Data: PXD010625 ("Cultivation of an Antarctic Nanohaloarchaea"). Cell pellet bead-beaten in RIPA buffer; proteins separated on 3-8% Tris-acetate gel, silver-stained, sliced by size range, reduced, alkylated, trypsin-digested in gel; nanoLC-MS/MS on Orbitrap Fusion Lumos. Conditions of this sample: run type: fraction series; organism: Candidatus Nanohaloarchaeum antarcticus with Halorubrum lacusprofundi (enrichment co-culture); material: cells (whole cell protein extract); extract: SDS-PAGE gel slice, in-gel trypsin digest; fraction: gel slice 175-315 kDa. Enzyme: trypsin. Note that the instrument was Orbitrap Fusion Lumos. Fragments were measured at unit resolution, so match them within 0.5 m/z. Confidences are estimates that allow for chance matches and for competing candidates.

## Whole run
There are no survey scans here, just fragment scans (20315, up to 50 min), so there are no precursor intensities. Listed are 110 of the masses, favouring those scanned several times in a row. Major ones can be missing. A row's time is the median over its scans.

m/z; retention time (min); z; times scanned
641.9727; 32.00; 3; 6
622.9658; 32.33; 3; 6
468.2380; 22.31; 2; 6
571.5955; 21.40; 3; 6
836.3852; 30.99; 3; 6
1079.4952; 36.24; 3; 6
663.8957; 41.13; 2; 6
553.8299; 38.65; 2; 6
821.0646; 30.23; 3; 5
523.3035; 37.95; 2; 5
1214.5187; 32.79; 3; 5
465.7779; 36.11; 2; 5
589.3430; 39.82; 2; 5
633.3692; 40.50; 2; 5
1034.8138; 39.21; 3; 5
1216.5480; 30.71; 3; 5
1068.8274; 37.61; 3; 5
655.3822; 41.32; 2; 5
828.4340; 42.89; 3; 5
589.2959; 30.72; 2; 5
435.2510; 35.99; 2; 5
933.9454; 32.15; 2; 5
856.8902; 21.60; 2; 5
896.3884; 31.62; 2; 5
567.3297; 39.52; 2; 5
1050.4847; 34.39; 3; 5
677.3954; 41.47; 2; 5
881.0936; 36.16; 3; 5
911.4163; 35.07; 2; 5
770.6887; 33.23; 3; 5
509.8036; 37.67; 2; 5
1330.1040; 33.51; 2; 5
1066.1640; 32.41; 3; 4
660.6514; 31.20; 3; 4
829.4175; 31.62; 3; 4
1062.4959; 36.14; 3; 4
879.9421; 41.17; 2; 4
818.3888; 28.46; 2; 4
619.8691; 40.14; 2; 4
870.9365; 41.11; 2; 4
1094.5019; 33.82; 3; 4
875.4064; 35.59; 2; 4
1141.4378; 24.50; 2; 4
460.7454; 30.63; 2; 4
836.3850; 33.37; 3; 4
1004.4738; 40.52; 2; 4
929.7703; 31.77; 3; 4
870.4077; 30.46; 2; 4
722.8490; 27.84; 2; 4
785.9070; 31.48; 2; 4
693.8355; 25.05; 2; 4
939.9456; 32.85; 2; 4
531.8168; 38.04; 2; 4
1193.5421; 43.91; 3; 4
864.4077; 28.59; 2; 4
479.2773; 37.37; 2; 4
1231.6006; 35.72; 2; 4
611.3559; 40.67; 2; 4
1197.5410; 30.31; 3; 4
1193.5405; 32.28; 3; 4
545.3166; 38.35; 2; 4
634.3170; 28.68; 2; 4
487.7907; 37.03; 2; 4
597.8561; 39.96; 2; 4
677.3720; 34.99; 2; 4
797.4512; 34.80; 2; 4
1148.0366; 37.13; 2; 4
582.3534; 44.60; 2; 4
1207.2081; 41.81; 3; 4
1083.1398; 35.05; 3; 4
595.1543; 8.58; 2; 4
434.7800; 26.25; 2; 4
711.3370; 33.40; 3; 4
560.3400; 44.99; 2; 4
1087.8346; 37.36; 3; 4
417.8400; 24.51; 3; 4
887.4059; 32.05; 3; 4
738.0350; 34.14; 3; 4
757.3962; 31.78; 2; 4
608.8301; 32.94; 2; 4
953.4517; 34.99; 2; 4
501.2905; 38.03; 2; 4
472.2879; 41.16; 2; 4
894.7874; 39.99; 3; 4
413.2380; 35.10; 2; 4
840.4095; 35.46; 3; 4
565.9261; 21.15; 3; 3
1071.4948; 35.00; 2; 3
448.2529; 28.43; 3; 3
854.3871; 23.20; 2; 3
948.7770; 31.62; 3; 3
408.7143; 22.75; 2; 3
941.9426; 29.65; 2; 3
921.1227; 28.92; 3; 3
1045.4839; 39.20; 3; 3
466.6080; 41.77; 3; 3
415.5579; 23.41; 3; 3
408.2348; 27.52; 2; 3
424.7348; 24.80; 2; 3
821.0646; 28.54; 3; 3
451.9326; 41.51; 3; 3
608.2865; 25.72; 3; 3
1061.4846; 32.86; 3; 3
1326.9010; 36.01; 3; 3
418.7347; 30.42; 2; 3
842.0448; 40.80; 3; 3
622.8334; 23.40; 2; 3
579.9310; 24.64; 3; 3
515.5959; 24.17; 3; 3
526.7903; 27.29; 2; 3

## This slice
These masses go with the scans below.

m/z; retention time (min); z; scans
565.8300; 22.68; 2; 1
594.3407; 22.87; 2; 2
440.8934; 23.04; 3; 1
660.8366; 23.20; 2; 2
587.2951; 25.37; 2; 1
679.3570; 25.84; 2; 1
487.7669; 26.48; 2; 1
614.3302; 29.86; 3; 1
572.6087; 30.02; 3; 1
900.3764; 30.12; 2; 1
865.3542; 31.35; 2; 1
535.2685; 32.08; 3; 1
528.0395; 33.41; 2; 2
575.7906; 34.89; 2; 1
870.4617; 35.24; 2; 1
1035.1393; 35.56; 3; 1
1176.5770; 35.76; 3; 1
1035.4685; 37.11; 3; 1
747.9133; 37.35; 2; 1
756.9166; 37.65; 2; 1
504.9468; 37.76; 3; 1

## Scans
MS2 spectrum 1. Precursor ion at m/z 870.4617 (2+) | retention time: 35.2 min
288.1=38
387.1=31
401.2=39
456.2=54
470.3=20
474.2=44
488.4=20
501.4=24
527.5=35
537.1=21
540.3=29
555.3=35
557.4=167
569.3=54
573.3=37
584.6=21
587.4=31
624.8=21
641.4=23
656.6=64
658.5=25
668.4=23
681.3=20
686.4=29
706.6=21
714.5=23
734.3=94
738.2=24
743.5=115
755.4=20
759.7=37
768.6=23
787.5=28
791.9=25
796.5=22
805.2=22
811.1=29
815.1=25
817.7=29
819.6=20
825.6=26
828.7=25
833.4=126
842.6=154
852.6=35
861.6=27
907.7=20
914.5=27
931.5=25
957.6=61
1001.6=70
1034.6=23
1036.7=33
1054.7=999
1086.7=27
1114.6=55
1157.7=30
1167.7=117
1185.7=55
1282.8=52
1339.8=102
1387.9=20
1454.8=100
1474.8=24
Rank 1: VSVDGDLPDVSVPATLR
Conf.: high, 99%
Identified fragments:
mz,ion
1054.7,y10
557.4,y5
842.6,y8
1167.7,y11
743.5,y7
1339.8,y13
1454.8,y14
656.6,y6
957.6,y9
1282.8,y12
401.2,b4
288.1,y2
573.3,b6
555.3,b6-H2O
1036.7,y10-H2O
686.4,b7
540.3,y5-NH3
861.6,parent-H2O 2+
825.6,y8-NH3
658.5,a7
668.4,b7-H2O
584.6,y11 2+
755.4,a8

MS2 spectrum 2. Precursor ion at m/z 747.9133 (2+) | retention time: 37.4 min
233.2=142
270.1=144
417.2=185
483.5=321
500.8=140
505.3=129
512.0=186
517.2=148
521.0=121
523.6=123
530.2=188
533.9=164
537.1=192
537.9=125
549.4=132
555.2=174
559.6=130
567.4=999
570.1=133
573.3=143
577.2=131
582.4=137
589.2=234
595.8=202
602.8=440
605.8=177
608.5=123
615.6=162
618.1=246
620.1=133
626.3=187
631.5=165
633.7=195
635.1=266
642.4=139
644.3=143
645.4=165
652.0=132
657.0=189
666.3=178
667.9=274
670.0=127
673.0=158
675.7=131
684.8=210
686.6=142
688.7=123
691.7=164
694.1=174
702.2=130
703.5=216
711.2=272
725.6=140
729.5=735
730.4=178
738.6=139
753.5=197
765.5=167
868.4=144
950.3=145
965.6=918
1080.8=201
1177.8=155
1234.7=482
Rank 1: IFGPDPDSVPPLLK
Conf.: high, 99%
Identified fragments:
mz,ion
567.4,y5
965.6,y9
1234.7,y12
483.5,y9 2+
618.1,y12 2+
1080.8,y10
753.5,y7
530.2,b5
1177.8,y11
868.4,y8
233.2,a2
549.4,y5-H2O

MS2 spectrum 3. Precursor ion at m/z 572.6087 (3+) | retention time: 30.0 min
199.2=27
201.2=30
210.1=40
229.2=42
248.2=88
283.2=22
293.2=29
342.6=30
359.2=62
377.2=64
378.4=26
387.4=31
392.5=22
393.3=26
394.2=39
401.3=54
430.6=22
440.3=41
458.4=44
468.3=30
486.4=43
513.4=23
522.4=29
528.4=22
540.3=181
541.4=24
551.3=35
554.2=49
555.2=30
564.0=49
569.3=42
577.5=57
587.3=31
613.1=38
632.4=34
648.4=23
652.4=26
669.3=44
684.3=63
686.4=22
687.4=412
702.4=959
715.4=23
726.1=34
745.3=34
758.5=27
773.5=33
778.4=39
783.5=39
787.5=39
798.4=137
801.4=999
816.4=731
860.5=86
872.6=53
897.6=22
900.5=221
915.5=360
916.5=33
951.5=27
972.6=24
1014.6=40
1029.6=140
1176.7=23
Rank 1: ERAETDVVEFYETK
Conf.: high, 99%
Identified fragments:
mz,ion
801.4,b7
702.4,b6
816.4,y6
687.4,y5
915.5,y7
900.5,b8
540.3,y4
1029.6,b9
798.4,y6-H2O
248.2,y2
377.2,y3
684.3,b6-H2O
359.2,y3-H2O
401.3,b7 2+
669.3,y5-H2O
569.3,b5-H2O
1014.6,y8
916.5,y7 isotope
587.3,b5
468.3,b4-H2O
522.4,y4-H2O
541.4,y4 isotope
1176.7,b10

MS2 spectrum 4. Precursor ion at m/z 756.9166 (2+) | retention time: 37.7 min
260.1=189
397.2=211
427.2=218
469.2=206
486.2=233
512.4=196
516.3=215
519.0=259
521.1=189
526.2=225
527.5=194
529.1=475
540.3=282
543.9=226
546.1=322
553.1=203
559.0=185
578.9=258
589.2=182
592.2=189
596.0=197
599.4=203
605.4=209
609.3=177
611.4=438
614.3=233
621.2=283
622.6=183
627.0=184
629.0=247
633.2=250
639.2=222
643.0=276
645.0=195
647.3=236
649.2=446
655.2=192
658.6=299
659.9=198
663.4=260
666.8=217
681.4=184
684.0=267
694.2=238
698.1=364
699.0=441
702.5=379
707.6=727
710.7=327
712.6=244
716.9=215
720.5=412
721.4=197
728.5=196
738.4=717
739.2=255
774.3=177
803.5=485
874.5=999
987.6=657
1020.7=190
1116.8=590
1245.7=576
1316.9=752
Rank 1: VPAEELATELTALR
Conf.: high, 99%
Identified fragments:
mz,ion
874.5,y8
1316.9,y12
707.6,y13 2+
987.6,y9
1116.8,y10
1245.7,y11
803.5,y7
611.4,a6
702.5,y6
397.2,b4
559.0,y10 2+

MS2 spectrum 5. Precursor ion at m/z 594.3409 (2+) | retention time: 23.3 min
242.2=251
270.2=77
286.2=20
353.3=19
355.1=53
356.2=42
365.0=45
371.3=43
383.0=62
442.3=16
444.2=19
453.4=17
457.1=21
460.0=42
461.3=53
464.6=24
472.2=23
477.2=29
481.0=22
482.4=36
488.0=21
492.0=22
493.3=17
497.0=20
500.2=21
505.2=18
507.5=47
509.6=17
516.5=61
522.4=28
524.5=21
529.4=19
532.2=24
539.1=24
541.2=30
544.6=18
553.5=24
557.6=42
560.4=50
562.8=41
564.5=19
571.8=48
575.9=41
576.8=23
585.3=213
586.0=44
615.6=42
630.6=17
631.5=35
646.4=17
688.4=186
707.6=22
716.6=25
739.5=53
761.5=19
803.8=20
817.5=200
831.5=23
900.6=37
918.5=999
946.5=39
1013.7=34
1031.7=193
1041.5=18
Rank 1: [Carbamidomethyl]-VLTEGAVTGKR
Conf.: medium, 80%
Next best: other [very low, 20%]
Identified fragments:
mz,ion
918.5,y9
242.2,a2
585.3,parent-H2O 2+
817.5,y8
1031.7,y10
688.4,y7
270.2,b2
461.3,y4
560.4,y5
371.3,b3
900.6,y9-H2O
482.4,b4-H2O
631.5,y6
472.2,a4
353.3,b3-H2O

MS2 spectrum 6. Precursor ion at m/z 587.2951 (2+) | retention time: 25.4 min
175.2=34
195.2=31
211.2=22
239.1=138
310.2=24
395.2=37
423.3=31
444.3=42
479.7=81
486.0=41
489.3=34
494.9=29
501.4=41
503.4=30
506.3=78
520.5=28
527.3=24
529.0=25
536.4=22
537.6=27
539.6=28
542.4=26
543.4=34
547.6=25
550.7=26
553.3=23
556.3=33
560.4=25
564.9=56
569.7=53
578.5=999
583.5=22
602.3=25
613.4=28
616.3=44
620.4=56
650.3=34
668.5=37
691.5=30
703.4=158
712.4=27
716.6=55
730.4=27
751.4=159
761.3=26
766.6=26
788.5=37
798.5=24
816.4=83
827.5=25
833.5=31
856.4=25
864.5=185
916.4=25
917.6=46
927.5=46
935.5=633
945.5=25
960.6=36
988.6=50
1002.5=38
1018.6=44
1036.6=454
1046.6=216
Rank 1: HTAIMNPYAR
Conf.: high, 99%
Identified fragments:
mz,ion
578.5,parent-H2O 2+
935.5,y8
1036.6,y9
864.5,y7
751.4,y6
239.1,b2
506.3,y4
620.4,y5
1018.6,y9-H2O
668.5,b6
395.2,a4
175.2,y1
650.3,b6-H2O
489.3,y4-NH3
423.3,b4
602.3,y5-H2O
310.2,b3
211.2,a2

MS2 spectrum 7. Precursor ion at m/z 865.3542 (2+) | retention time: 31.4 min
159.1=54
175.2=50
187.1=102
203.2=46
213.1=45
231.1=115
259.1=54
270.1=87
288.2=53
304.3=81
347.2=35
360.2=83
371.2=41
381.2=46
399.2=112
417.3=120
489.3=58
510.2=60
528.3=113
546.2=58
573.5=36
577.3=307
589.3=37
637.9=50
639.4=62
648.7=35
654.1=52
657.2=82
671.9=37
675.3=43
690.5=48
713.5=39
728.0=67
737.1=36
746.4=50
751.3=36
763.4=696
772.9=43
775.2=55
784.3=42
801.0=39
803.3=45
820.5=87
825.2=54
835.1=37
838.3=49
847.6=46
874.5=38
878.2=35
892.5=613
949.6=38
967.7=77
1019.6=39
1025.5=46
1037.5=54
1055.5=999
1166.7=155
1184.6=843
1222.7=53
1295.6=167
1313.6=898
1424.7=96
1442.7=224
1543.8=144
Rank 1: GETEEEYEWC[Carbamidomethyl]IER
Conf.: high, 99%
Identified fragments:
mz,ion
1055.5,y7
1313.6,y9
1184.6,y8
763.4,y5
892.5,y6
577.3,y4
1442.7,y10
1295.6,y9-H2O or b10-H2O
1166.7,y8-H2O
1543.8,y11
417.3,b4 or y3
528.3,b5-H2O
399.2,b4-H2O
187.1,b2
1424.7,y10-H2O
820.5,b7-H2O
270.1,b3-H2O
657.2,b6-H2O or y9 2+
304.3,y2
546.2,b5
1037.5,y7-H2O
288.2,b3
746.4,y5-NH3
175.2,y1
838.3,b7
675.3,b6
874.5,y6-H2O

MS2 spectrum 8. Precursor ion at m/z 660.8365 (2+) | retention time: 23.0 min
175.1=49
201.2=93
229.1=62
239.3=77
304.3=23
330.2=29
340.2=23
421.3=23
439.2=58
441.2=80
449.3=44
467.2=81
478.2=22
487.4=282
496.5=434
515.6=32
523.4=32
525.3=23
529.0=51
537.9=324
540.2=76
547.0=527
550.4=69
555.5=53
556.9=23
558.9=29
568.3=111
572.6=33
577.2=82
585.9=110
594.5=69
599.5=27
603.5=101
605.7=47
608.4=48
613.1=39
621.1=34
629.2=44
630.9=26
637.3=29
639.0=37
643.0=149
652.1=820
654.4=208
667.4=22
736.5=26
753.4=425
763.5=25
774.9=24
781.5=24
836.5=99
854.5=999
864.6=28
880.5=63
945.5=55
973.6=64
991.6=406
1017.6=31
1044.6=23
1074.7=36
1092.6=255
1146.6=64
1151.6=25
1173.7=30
Rank 1: DITHTVNVHER
Conf.: high, 99%
Identified fragments:
mz,ion
854.5,y7
652.1,parent-H2O 2+
547.0,y9 2+
496.5,y8 2+
753.4,y6
991.6,y8
537.9,y9-H2O 2+
487.4,y8-H2O 2+
1092.6,y9
654.4,y5
568.3,b5
603.5,y10 2+
836.5,y7-H2O
201.2,a2
467.2,b4
441.2,y3
540.2,y4
550.4,b5-H2O
1146.6,b10
880.5,b8
229.1,b2
439.2,a4
175.1,y1
449.3,b4-H2O
1074.7,y9-H2O
1017.6,b9
637.3,y5-NH3
330.2,b3
736.5,y6-NH3
763.5,b7-H2O
781.5,b7
304.3,y2
667.4,b6

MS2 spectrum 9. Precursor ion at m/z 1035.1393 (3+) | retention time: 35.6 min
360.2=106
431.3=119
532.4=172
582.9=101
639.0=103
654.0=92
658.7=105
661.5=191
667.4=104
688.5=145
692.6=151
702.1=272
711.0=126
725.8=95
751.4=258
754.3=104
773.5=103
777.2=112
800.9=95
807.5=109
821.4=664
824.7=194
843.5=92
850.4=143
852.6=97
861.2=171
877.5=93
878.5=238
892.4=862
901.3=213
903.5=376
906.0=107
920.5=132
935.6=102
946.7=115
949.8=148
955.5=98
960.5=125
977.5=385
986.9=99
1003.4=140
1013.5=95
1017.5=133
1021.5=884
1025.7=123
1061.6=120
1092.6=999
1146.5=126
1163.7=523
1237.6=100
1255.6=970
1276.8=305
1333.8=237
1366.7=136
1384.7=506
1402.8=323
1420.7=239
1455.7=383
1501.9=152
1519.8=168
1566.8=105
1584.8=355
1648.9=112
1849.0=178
Rank 1: NGGIDGVHGAVGELGSVEAEYAEAC[Carbamidomethyl]ETAAGGR
Conf.: high, 99%
Identified fragments:
mz,ion
1092.6,y11
1255.6,y12
1021.5,y10
892.4,y9
821.4,y8
1163.7,b13
1384.7,y13
977.5,b11
1455.7,y14
1584.8,y15
1276.8,b14
702.1,b16-H2O 2+
751.4,b17-H2O 2+
1420.7,b16
878.5,b10
1333.8,b15
661.5,y7
1849.0,b20
532.4,y6
1519.8,b17
1501.9,b17-H2O
1366.7,y13-H2O
1017.5,b12-NH3
1146.5,b13-NH3
711.0,b16 2+
960.5,b11-NH3
431.3,y5
1648.9,b18
807.5,b9
360.2,y4
1566.8,y15-H2O
667.4,b15 2+
639.0,b14 2+

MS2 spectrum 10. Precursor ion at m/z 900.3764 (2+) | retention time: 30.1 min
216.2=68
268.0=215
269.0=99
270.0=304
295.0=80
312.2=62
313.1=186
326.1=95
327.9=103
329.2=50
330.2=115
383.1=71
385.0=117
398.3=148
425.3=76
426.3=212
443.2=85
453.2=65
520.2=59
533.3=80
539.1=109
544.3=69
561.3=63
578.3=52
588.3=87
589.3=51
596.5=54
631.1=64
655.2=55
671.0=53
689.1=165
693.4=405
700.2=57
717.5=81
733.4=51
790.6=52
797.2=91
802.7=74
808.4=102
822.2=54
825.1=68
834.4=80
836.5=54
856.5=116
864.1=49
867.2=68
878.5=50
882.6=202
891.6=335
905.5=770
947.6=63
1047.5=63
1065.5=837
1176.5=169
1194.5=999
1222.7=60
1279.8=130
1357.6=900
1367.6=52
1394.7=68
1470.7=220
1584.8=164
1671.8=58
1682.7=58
Rank 1: QSNLYEC[Carbamidomethyl]PDC[Carbamidomethyl]GFRGP
Conf.: high, 99%
Identified fragments:
mz,ion
1194.5,y10
1357.6,y11
1065.5,y9
905.5,y8
693.4,y6
891.6,parent-H2O 2+
1470.7,y12
426.3,b4-NH3
313.1,b3-NH3
1176.5,y10-H2O
1584.8,y13
330.2,b3
808.4,y7
588.3,b5-H2O
443.2,b4
717.5,b6-H2O
533.3,y5
425.3,b4-H2O
216.2,b2
453.2,y8 2+
1047.5,y9-H2O
1671.8,y14
836.5,y14 2+
578.3,a5
329.2,y3
878.5,b7-NH3

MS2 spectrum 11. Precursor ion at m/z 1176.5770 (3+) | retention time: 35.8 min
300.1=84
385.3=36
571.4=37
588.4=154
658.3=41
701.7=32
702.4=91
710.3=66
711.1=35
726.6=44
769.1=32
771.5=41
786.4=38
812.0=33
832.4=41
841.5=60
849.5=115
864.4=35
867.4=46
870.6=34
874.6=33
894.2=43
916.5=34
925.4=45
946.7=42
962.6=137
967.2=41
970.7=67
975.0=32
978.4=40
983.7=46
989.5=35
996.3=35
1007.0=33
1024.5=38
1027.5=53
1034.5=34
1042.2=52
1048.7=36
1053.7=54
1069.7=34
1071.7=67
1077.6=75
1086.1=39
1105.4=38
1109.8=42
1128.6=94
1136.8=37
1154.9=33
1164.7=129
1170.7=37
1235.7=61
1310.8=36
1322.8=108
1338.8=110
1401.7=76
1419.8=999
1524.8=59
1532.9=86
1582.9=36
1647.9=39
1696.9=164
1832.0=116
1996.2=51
Rank 1: VSVGALKADETGPIGEGDPSDIPSASDLFNPGTSAR
Conf.: high, 99%
Identified fragments:
mz,ion
1419.8,y14
1696.9,b18
588.4,y6
962.6,y9
1164.7,y11
1832.0,y18
849.5,y8
1338.8,b14
1322.8,y13
1128.6,b12
702.4,y7
1532.9,y15
1077.6,y10
1071.7,b11
970.7,b10
1235.7,y12
841.5,b9
1524.8,b16
1053.7,b11-H2O
1996.2,b21
726.6,b8
832.4,y8-NH3
1647.9,y16
571.4,y6-NH3
1170.7,parent-H2O 3+
1310.8,a14
916.5,y18 2+

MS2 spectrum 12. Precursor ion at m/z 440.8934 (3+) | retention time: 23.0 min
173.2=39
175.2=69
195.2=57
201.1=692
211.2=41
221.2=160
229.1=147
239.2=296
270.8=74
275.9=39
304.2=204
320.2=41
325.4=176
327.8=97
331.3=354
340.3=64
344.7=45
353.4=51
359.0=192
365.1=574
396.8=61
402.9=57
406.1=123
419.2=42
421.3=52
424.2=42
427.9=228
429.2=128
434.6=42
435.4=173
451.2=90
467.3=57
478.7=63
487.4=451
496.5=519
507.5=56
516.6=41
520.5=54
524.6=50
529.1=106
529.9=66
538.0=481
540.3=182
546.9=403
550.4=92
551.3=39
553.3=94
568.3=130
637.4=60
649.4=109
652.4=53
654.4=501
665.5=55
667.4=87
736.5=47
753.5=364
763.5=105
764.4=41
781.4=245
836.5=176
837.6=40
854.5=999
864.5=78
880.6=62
Same neutral mass as scan 8, at another charge and at about the same time. The peaks in common include that scan's y1, y2, y4, y5, y6, y7, y8 2+ and y9 2+.
Rank 1: DITHTVNVHER
Conf.: high, 99%
Identified fragments:
mz,ion
854.5,y7
201.1,a2
365.1,y9 3+
496.5,y8 2+
654.4,y5
538.0,y9-H2O 2+
487.4,y8-H2O 2+
546.9,y9 2+
753.5,y6
331.3,y8 3+
781.4,b7
427.9,y7 2+
304.2,y2
540.3,y4
325.4,b6-H2O 2+ or y8-H2O 3+
836.5,y7-H2O
221.2,y3 2+
229.1,b2
568.3,b5
649.4,b6-H2O
327.8,y5 2+
667.4,b6
270.8,y4 2+
175.2,y1
880.6,b8
467.3,b4
424.2,y3-NH3
211.2,b2-H2O
837.6,y7-H2O isotope

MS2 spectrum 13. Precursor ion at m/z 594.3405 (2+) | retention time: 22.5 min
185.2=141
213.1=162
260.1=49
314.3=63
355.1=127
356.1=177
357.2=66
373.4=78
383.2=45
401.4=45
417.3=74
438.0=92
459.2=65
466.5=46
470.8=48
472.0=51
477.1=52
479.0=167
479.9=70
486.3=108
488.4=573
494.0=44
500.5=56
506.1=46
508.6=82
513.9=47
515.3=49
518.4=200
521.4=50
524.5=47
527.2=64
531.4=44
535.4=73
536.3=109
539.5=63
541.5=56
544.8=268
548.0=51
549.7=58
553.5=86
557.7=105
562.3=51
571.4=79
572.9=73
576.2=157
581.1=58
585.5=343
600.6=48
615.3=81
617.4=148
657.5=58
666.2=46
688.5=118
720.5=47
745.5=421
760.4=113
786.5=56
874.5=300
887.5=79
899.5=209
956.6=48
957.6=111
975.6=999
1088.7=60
Rank 1: VLTEGAVTGK[Carbamidomethyl]R
Conf.: medium, 65%
Next best: other [very low, 35%]
Identified fragments:
mz,ion
975.6,y9
488.4,y9 2+
745.5,y7
585.5,parent-H2O 2+
874.5,y8
544.8,y10 2+
518.4,y4
213.1,b2
617.4,y5
185.2,a2
688.5,y6
957.6,y9-H2O
438.0,y8 2+
553.5,b6-H2O
571.4,b6
373.4,y7 2+
417.3,y3
314.3,b3
1088.7,y10

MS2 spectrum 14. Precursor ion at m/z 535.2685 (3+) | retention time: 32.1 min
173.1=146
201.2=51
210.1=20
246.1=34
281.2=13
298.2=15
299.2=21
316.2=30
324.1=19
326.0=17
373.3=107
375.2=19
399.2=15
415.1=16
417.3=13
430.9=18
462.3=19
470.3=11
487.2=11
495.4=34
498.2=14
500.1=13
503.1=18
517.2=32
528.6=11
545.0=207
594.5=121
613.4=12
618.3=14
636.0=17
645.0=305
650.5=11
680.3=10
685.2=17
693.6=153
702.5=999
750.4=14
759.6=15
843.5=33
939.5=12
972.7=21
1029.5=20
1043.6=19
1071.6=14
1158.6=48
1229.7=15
Rank 1: SLDTVVEDVRDEAR
Conf.: high, 99%
Identified fragments:
mz,ion
702.5,y12 2+
645.0,y11 2+
545.0,y9 2+
693.6,y12-H2O 2+
173.1,a2
594.5,y10 2+
201.2,b2
246.1,y2
495.4,y8 2+
843.5,y7-NH3
316.2,b3

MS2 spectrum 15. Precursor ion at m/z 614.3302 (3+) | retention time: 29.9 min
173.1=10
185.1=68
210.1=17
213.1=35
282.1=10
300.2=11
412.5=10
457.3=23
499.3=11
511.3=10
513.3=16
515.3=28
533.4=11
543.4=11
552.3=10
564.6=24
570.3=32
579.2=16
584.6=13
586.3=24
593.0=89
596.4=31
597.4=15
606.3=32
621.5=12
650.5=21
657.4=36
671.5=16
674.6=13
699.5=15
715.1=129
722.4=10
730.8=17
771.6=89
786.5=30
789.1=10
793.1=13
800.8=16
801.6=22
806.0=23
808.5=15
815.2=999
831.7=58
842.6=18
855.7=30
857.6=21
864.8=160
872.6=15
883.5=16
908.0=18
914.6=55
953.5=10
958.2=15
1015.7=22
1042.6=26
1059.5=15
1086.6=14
Rank 1: unassigned

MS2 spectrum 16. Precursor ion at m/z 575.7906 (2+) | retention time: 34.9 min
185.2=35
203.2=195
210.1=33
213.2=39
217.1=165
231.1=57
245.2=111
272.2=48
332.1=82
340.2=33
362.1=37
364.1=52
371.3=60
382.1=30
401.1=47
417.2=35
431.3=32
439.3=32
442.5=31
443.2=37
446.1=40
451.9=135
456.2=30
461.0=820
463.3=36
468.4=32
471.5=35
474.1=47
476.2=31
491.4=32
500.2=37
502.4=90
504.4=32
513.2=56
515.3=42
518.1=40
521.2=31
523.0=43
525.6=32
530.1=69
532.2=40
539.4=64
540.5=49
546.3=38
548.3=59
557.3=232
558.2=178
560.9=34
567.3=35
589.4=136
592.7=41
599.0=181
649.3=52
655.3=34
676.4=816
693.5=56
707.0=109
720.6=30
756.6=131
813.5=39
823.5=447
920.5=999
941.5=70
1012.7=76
Rank 1: MVPFSSMVPR
Conf.: high, 99%
Identified fragments:
mz,ion
920.5,y8
461.0,y8 2+
676.4,y6
823.5,y7
203.2,a2
589.4,y5
451.9,y8-H2O 2+
502.4,y4
371.3,y3
231.1,b2
649.3,b6
272.2,y2
213.2,b2-H2O

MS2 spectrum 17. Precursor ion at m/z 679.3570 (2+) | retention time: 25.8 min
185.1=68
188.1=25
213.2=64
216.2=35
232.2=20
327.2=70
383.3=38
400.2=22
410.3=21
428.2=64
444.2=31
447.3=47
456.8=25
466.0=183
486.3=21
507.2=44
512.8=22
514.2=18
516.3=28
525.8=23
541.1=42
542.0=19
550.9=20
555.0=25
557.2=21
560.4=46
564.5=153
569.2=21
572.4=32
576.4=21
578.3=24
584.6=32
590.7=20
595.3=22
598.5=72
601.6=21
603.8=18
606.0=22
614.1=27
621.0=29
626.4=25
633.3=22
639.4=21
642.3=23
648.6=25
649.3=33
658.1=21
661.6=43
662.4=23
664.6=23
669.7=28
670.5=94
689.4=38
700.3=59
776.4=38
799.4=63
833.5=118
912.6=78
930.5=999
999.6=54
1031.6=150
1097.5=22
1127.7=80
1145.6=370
Rank 1: IVNTPGSEITGNR
Conf.: high, 99%
Identified fragments:
mz,ion
930.5,y9
1145.6,y11
466.0,y9 2+
564.5,y11-H2O 2+
1031.6,y10
833.5,y8
670.5,parent-H2O 2+
1127.7,y11-H2O
912.6,y9-H2O
327.2,b3
185.1,a2
428.2,b4
213.2,b2
447.3,y4
560.4,y5
689.4,y6
776.4,y7
400.2,a4
410.3,b4-H2O

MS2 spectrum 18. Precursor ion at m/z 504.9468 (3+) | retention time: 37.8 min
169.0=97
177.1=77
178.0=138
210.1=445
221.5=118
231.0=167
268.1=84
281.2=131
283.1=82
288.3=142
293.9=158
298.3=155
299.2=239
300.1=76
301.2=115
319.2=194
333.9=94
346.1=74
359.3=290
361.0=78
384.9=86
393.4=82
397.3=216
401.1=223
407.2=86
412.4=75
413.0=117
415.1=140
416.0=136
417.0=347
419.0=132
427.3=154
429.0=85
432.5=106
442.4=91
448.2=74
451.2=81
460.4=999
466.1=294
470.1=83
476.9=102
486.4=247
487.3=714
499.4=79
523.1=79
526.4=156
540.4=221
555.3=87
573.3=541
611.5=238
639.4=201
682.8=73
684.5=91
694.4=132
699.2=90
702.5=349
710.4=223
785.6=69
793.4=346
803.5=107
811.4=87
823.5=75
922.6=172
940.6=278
The same neutral mass as scan 4, in a different charge state and at about the same time. Shared peaks include scan 4's b4, y6 and y7.
Rank 1: VPAEELATELTALR
Conf.: high, 99%
Identified fragments:
mz,ion
460.4,y4
573.3,y5
702.5,y6
359.3,y3
940.6,b9
710.4,b7
397.3,b4
639.4,b6
526.4,b5
288.3,y2
803.5,y7
684.5,y6-H2O
811.4,b8
268.1,b3
785.6,y7-H2O

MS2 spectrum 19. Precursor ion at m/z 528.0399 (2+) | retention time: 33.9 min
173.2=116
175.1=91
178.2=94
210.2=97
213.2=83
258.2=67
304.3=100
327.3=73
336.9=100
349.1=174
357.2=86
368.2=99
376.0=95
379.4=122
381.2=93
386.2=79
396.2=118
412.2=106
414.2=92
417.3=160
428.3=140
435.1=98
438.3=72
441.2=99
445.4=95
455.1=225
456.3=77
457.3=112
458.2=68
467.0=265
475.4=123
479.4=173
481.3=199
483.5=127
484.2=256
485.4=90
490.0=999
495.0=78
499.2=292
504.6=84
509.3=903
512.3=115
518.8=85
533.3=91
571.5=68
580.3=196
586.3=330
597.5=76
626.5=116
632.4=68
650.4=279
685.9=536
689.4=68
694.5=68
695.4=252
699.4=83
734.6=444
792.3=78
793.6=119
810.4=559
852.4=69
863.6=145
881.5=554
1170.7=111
Rank 1: unknown

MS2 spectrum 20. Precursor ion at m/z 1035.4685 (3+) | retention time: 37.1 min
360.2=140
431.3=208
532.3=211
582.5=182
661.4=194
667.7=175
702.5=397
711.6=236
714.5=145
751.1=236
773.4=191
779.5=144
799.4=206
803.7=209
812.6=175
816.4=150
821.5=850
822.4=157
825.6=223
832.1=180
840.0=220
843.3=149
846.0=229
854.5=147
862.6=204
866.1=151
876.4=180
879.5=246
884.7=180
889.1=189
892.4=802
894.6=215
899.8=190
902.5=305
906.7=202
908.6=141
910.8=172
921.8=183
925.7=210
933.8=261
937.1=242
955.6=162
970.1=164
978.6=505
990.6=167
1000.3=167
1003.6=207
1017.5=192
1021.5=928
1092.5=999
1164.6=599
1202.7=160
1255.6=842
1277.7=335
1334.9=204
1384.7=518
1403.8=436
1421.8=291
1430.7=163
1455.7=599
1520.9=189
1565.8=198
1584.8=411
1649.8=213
Against scan 9, the neutral mass is about 0.99 Da heavier. Recurring here: scan 9's y8, y9, y10, y11, y12, y13, y14 and y15.
Rank 1: N[Deamidated]GGIDGVHGAVGELGSVEAEYAEAC[Carbamidomethyl]ETAAGGR
Conf.: fairly high, 85%
Next best: other [very low, 15%]
Identified fragments:
mz,ion
1092.5,y11
1021.5,y10
821.5,y8
1255.6,y12
892.4,y9
1164.6,b13
1455.7,y14
1384.7,y13
978.6,b11
1403.8,b16-H2O
1584.8,y15
702.5,b16-H2O 2+
1277.7,b14
1421.8,b16
879.5,b10
711.6,b16 2+
825.6,b18 2+
1649.8,b18
532.3,y6
925.7,b20 2+
431.3,y5
1003.6,y10-H2O
1334.9,b15
661.4,y7
1017.5,b12-H2O
1520.9,b17
921.8,y28 3+
822.4,y8 isotope
360.2,y4

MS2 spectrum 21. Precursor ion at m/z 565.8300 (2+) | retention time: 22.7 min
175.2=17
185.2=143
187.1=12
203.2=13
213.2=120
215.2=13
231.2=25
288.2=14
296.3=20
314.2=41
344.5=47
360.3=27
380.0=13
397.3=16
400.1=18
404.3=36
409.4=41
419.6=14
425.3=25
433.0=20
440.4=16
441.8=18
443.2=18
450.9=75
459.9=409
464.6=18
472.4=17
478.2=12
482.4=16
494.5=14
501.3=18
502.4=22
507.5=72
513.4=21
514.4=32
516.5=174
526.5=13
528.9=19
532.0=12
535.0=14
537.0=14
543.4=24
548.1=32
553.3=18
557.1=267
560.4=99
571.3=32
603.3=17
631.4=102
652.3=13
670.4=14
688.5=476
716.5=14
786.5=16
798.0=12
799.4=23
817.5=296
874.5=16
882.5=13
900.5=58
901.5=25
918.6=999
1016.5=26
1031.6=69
Rank 1: VLTEGAVTGKR
Conf.: high, 99%
Identified fragments:
mz,ion
918.6,y9
688.5,y7
459.9,y9 2+
817.5,y8
557.1,parent-H2O 2+
516.5,y10 2+
185.2,a2
213.2,b2
631.4,y6
560.4,y5
450.9,y9-H2O 2+
1031.6,y10
900.5,y9-H2O
314.2,b3
409.4,y8 2+
571.3,b6
360.3,y3
425.3,b4-H2O
296.3,b3-H2O

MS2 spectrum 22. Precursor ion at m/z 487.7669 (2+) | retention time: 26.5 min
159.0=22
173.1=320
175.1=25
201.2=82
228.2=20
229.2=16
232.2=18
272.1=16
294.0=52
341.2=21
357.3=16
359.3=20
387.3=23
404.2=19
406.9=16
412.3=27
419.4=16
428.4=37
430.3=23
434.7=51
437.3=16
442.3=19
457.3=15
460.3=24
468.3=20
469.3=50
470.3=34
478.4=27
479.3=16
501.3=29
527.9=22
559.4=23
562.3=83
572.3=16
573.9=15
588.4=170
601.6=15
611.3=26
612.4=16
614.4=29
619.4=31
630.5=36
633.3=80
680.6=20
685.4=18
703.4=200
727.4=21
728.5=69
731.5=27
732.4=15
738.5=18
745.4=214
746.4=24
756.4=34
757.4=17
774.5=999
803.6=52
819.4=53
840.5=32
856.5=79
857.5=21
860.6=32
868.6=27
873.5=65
Rank 1: no reliable match

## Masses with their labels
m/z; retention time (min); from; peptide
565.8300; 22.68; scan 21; VLTEGAVTGKR
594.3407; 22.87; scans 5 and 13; [Carbamidomethyl]-VLTEGAVTGKR (uncertain)
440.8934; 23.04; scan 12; DITHTVNVHER
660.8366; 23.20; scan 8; DITHTVNVHER
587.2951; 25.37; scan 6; HTAIMNPYAR
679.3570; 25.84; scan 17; IVNTPGSEITGNR
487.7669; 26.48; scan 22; unlabelled
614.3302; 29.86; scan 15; unlabelled
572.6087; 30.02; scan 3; ERAETDVVEFYETK
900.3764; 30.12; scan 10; QSNLYEC[Carbamidomethyl]PDC[Carbamidomethyl]GFRGP
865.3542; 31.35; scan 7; GETEEEYEWC[Carbamidomethyl]IER
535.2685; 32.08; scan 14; SLDTVVEDVRDEAR
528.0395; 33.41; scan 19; unlabelled
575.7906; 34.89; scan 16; MVPFSSMVPR
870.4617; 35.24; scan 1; VSVDGDLPDVSVPATLR
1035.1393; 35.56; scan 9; NGGIDGVHGAVGELGSVEAEYAEAC[Carbamidomethyl]ETAAGGR
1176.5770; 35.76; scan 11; VSVGALKADETGPIGEGDPSDIPSASDLFNPGTSAR
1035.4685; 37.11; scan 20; N[Deamidated]GGIDGVHGAVGELGSVEAEYAEAC[Carbamidomethyl]ETAAGGR
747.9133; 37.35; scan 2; IFGPDPDSVPPLLK
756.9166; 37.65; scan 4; VPAEELATELTALR
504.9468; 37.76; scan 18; VPAEELATELTALR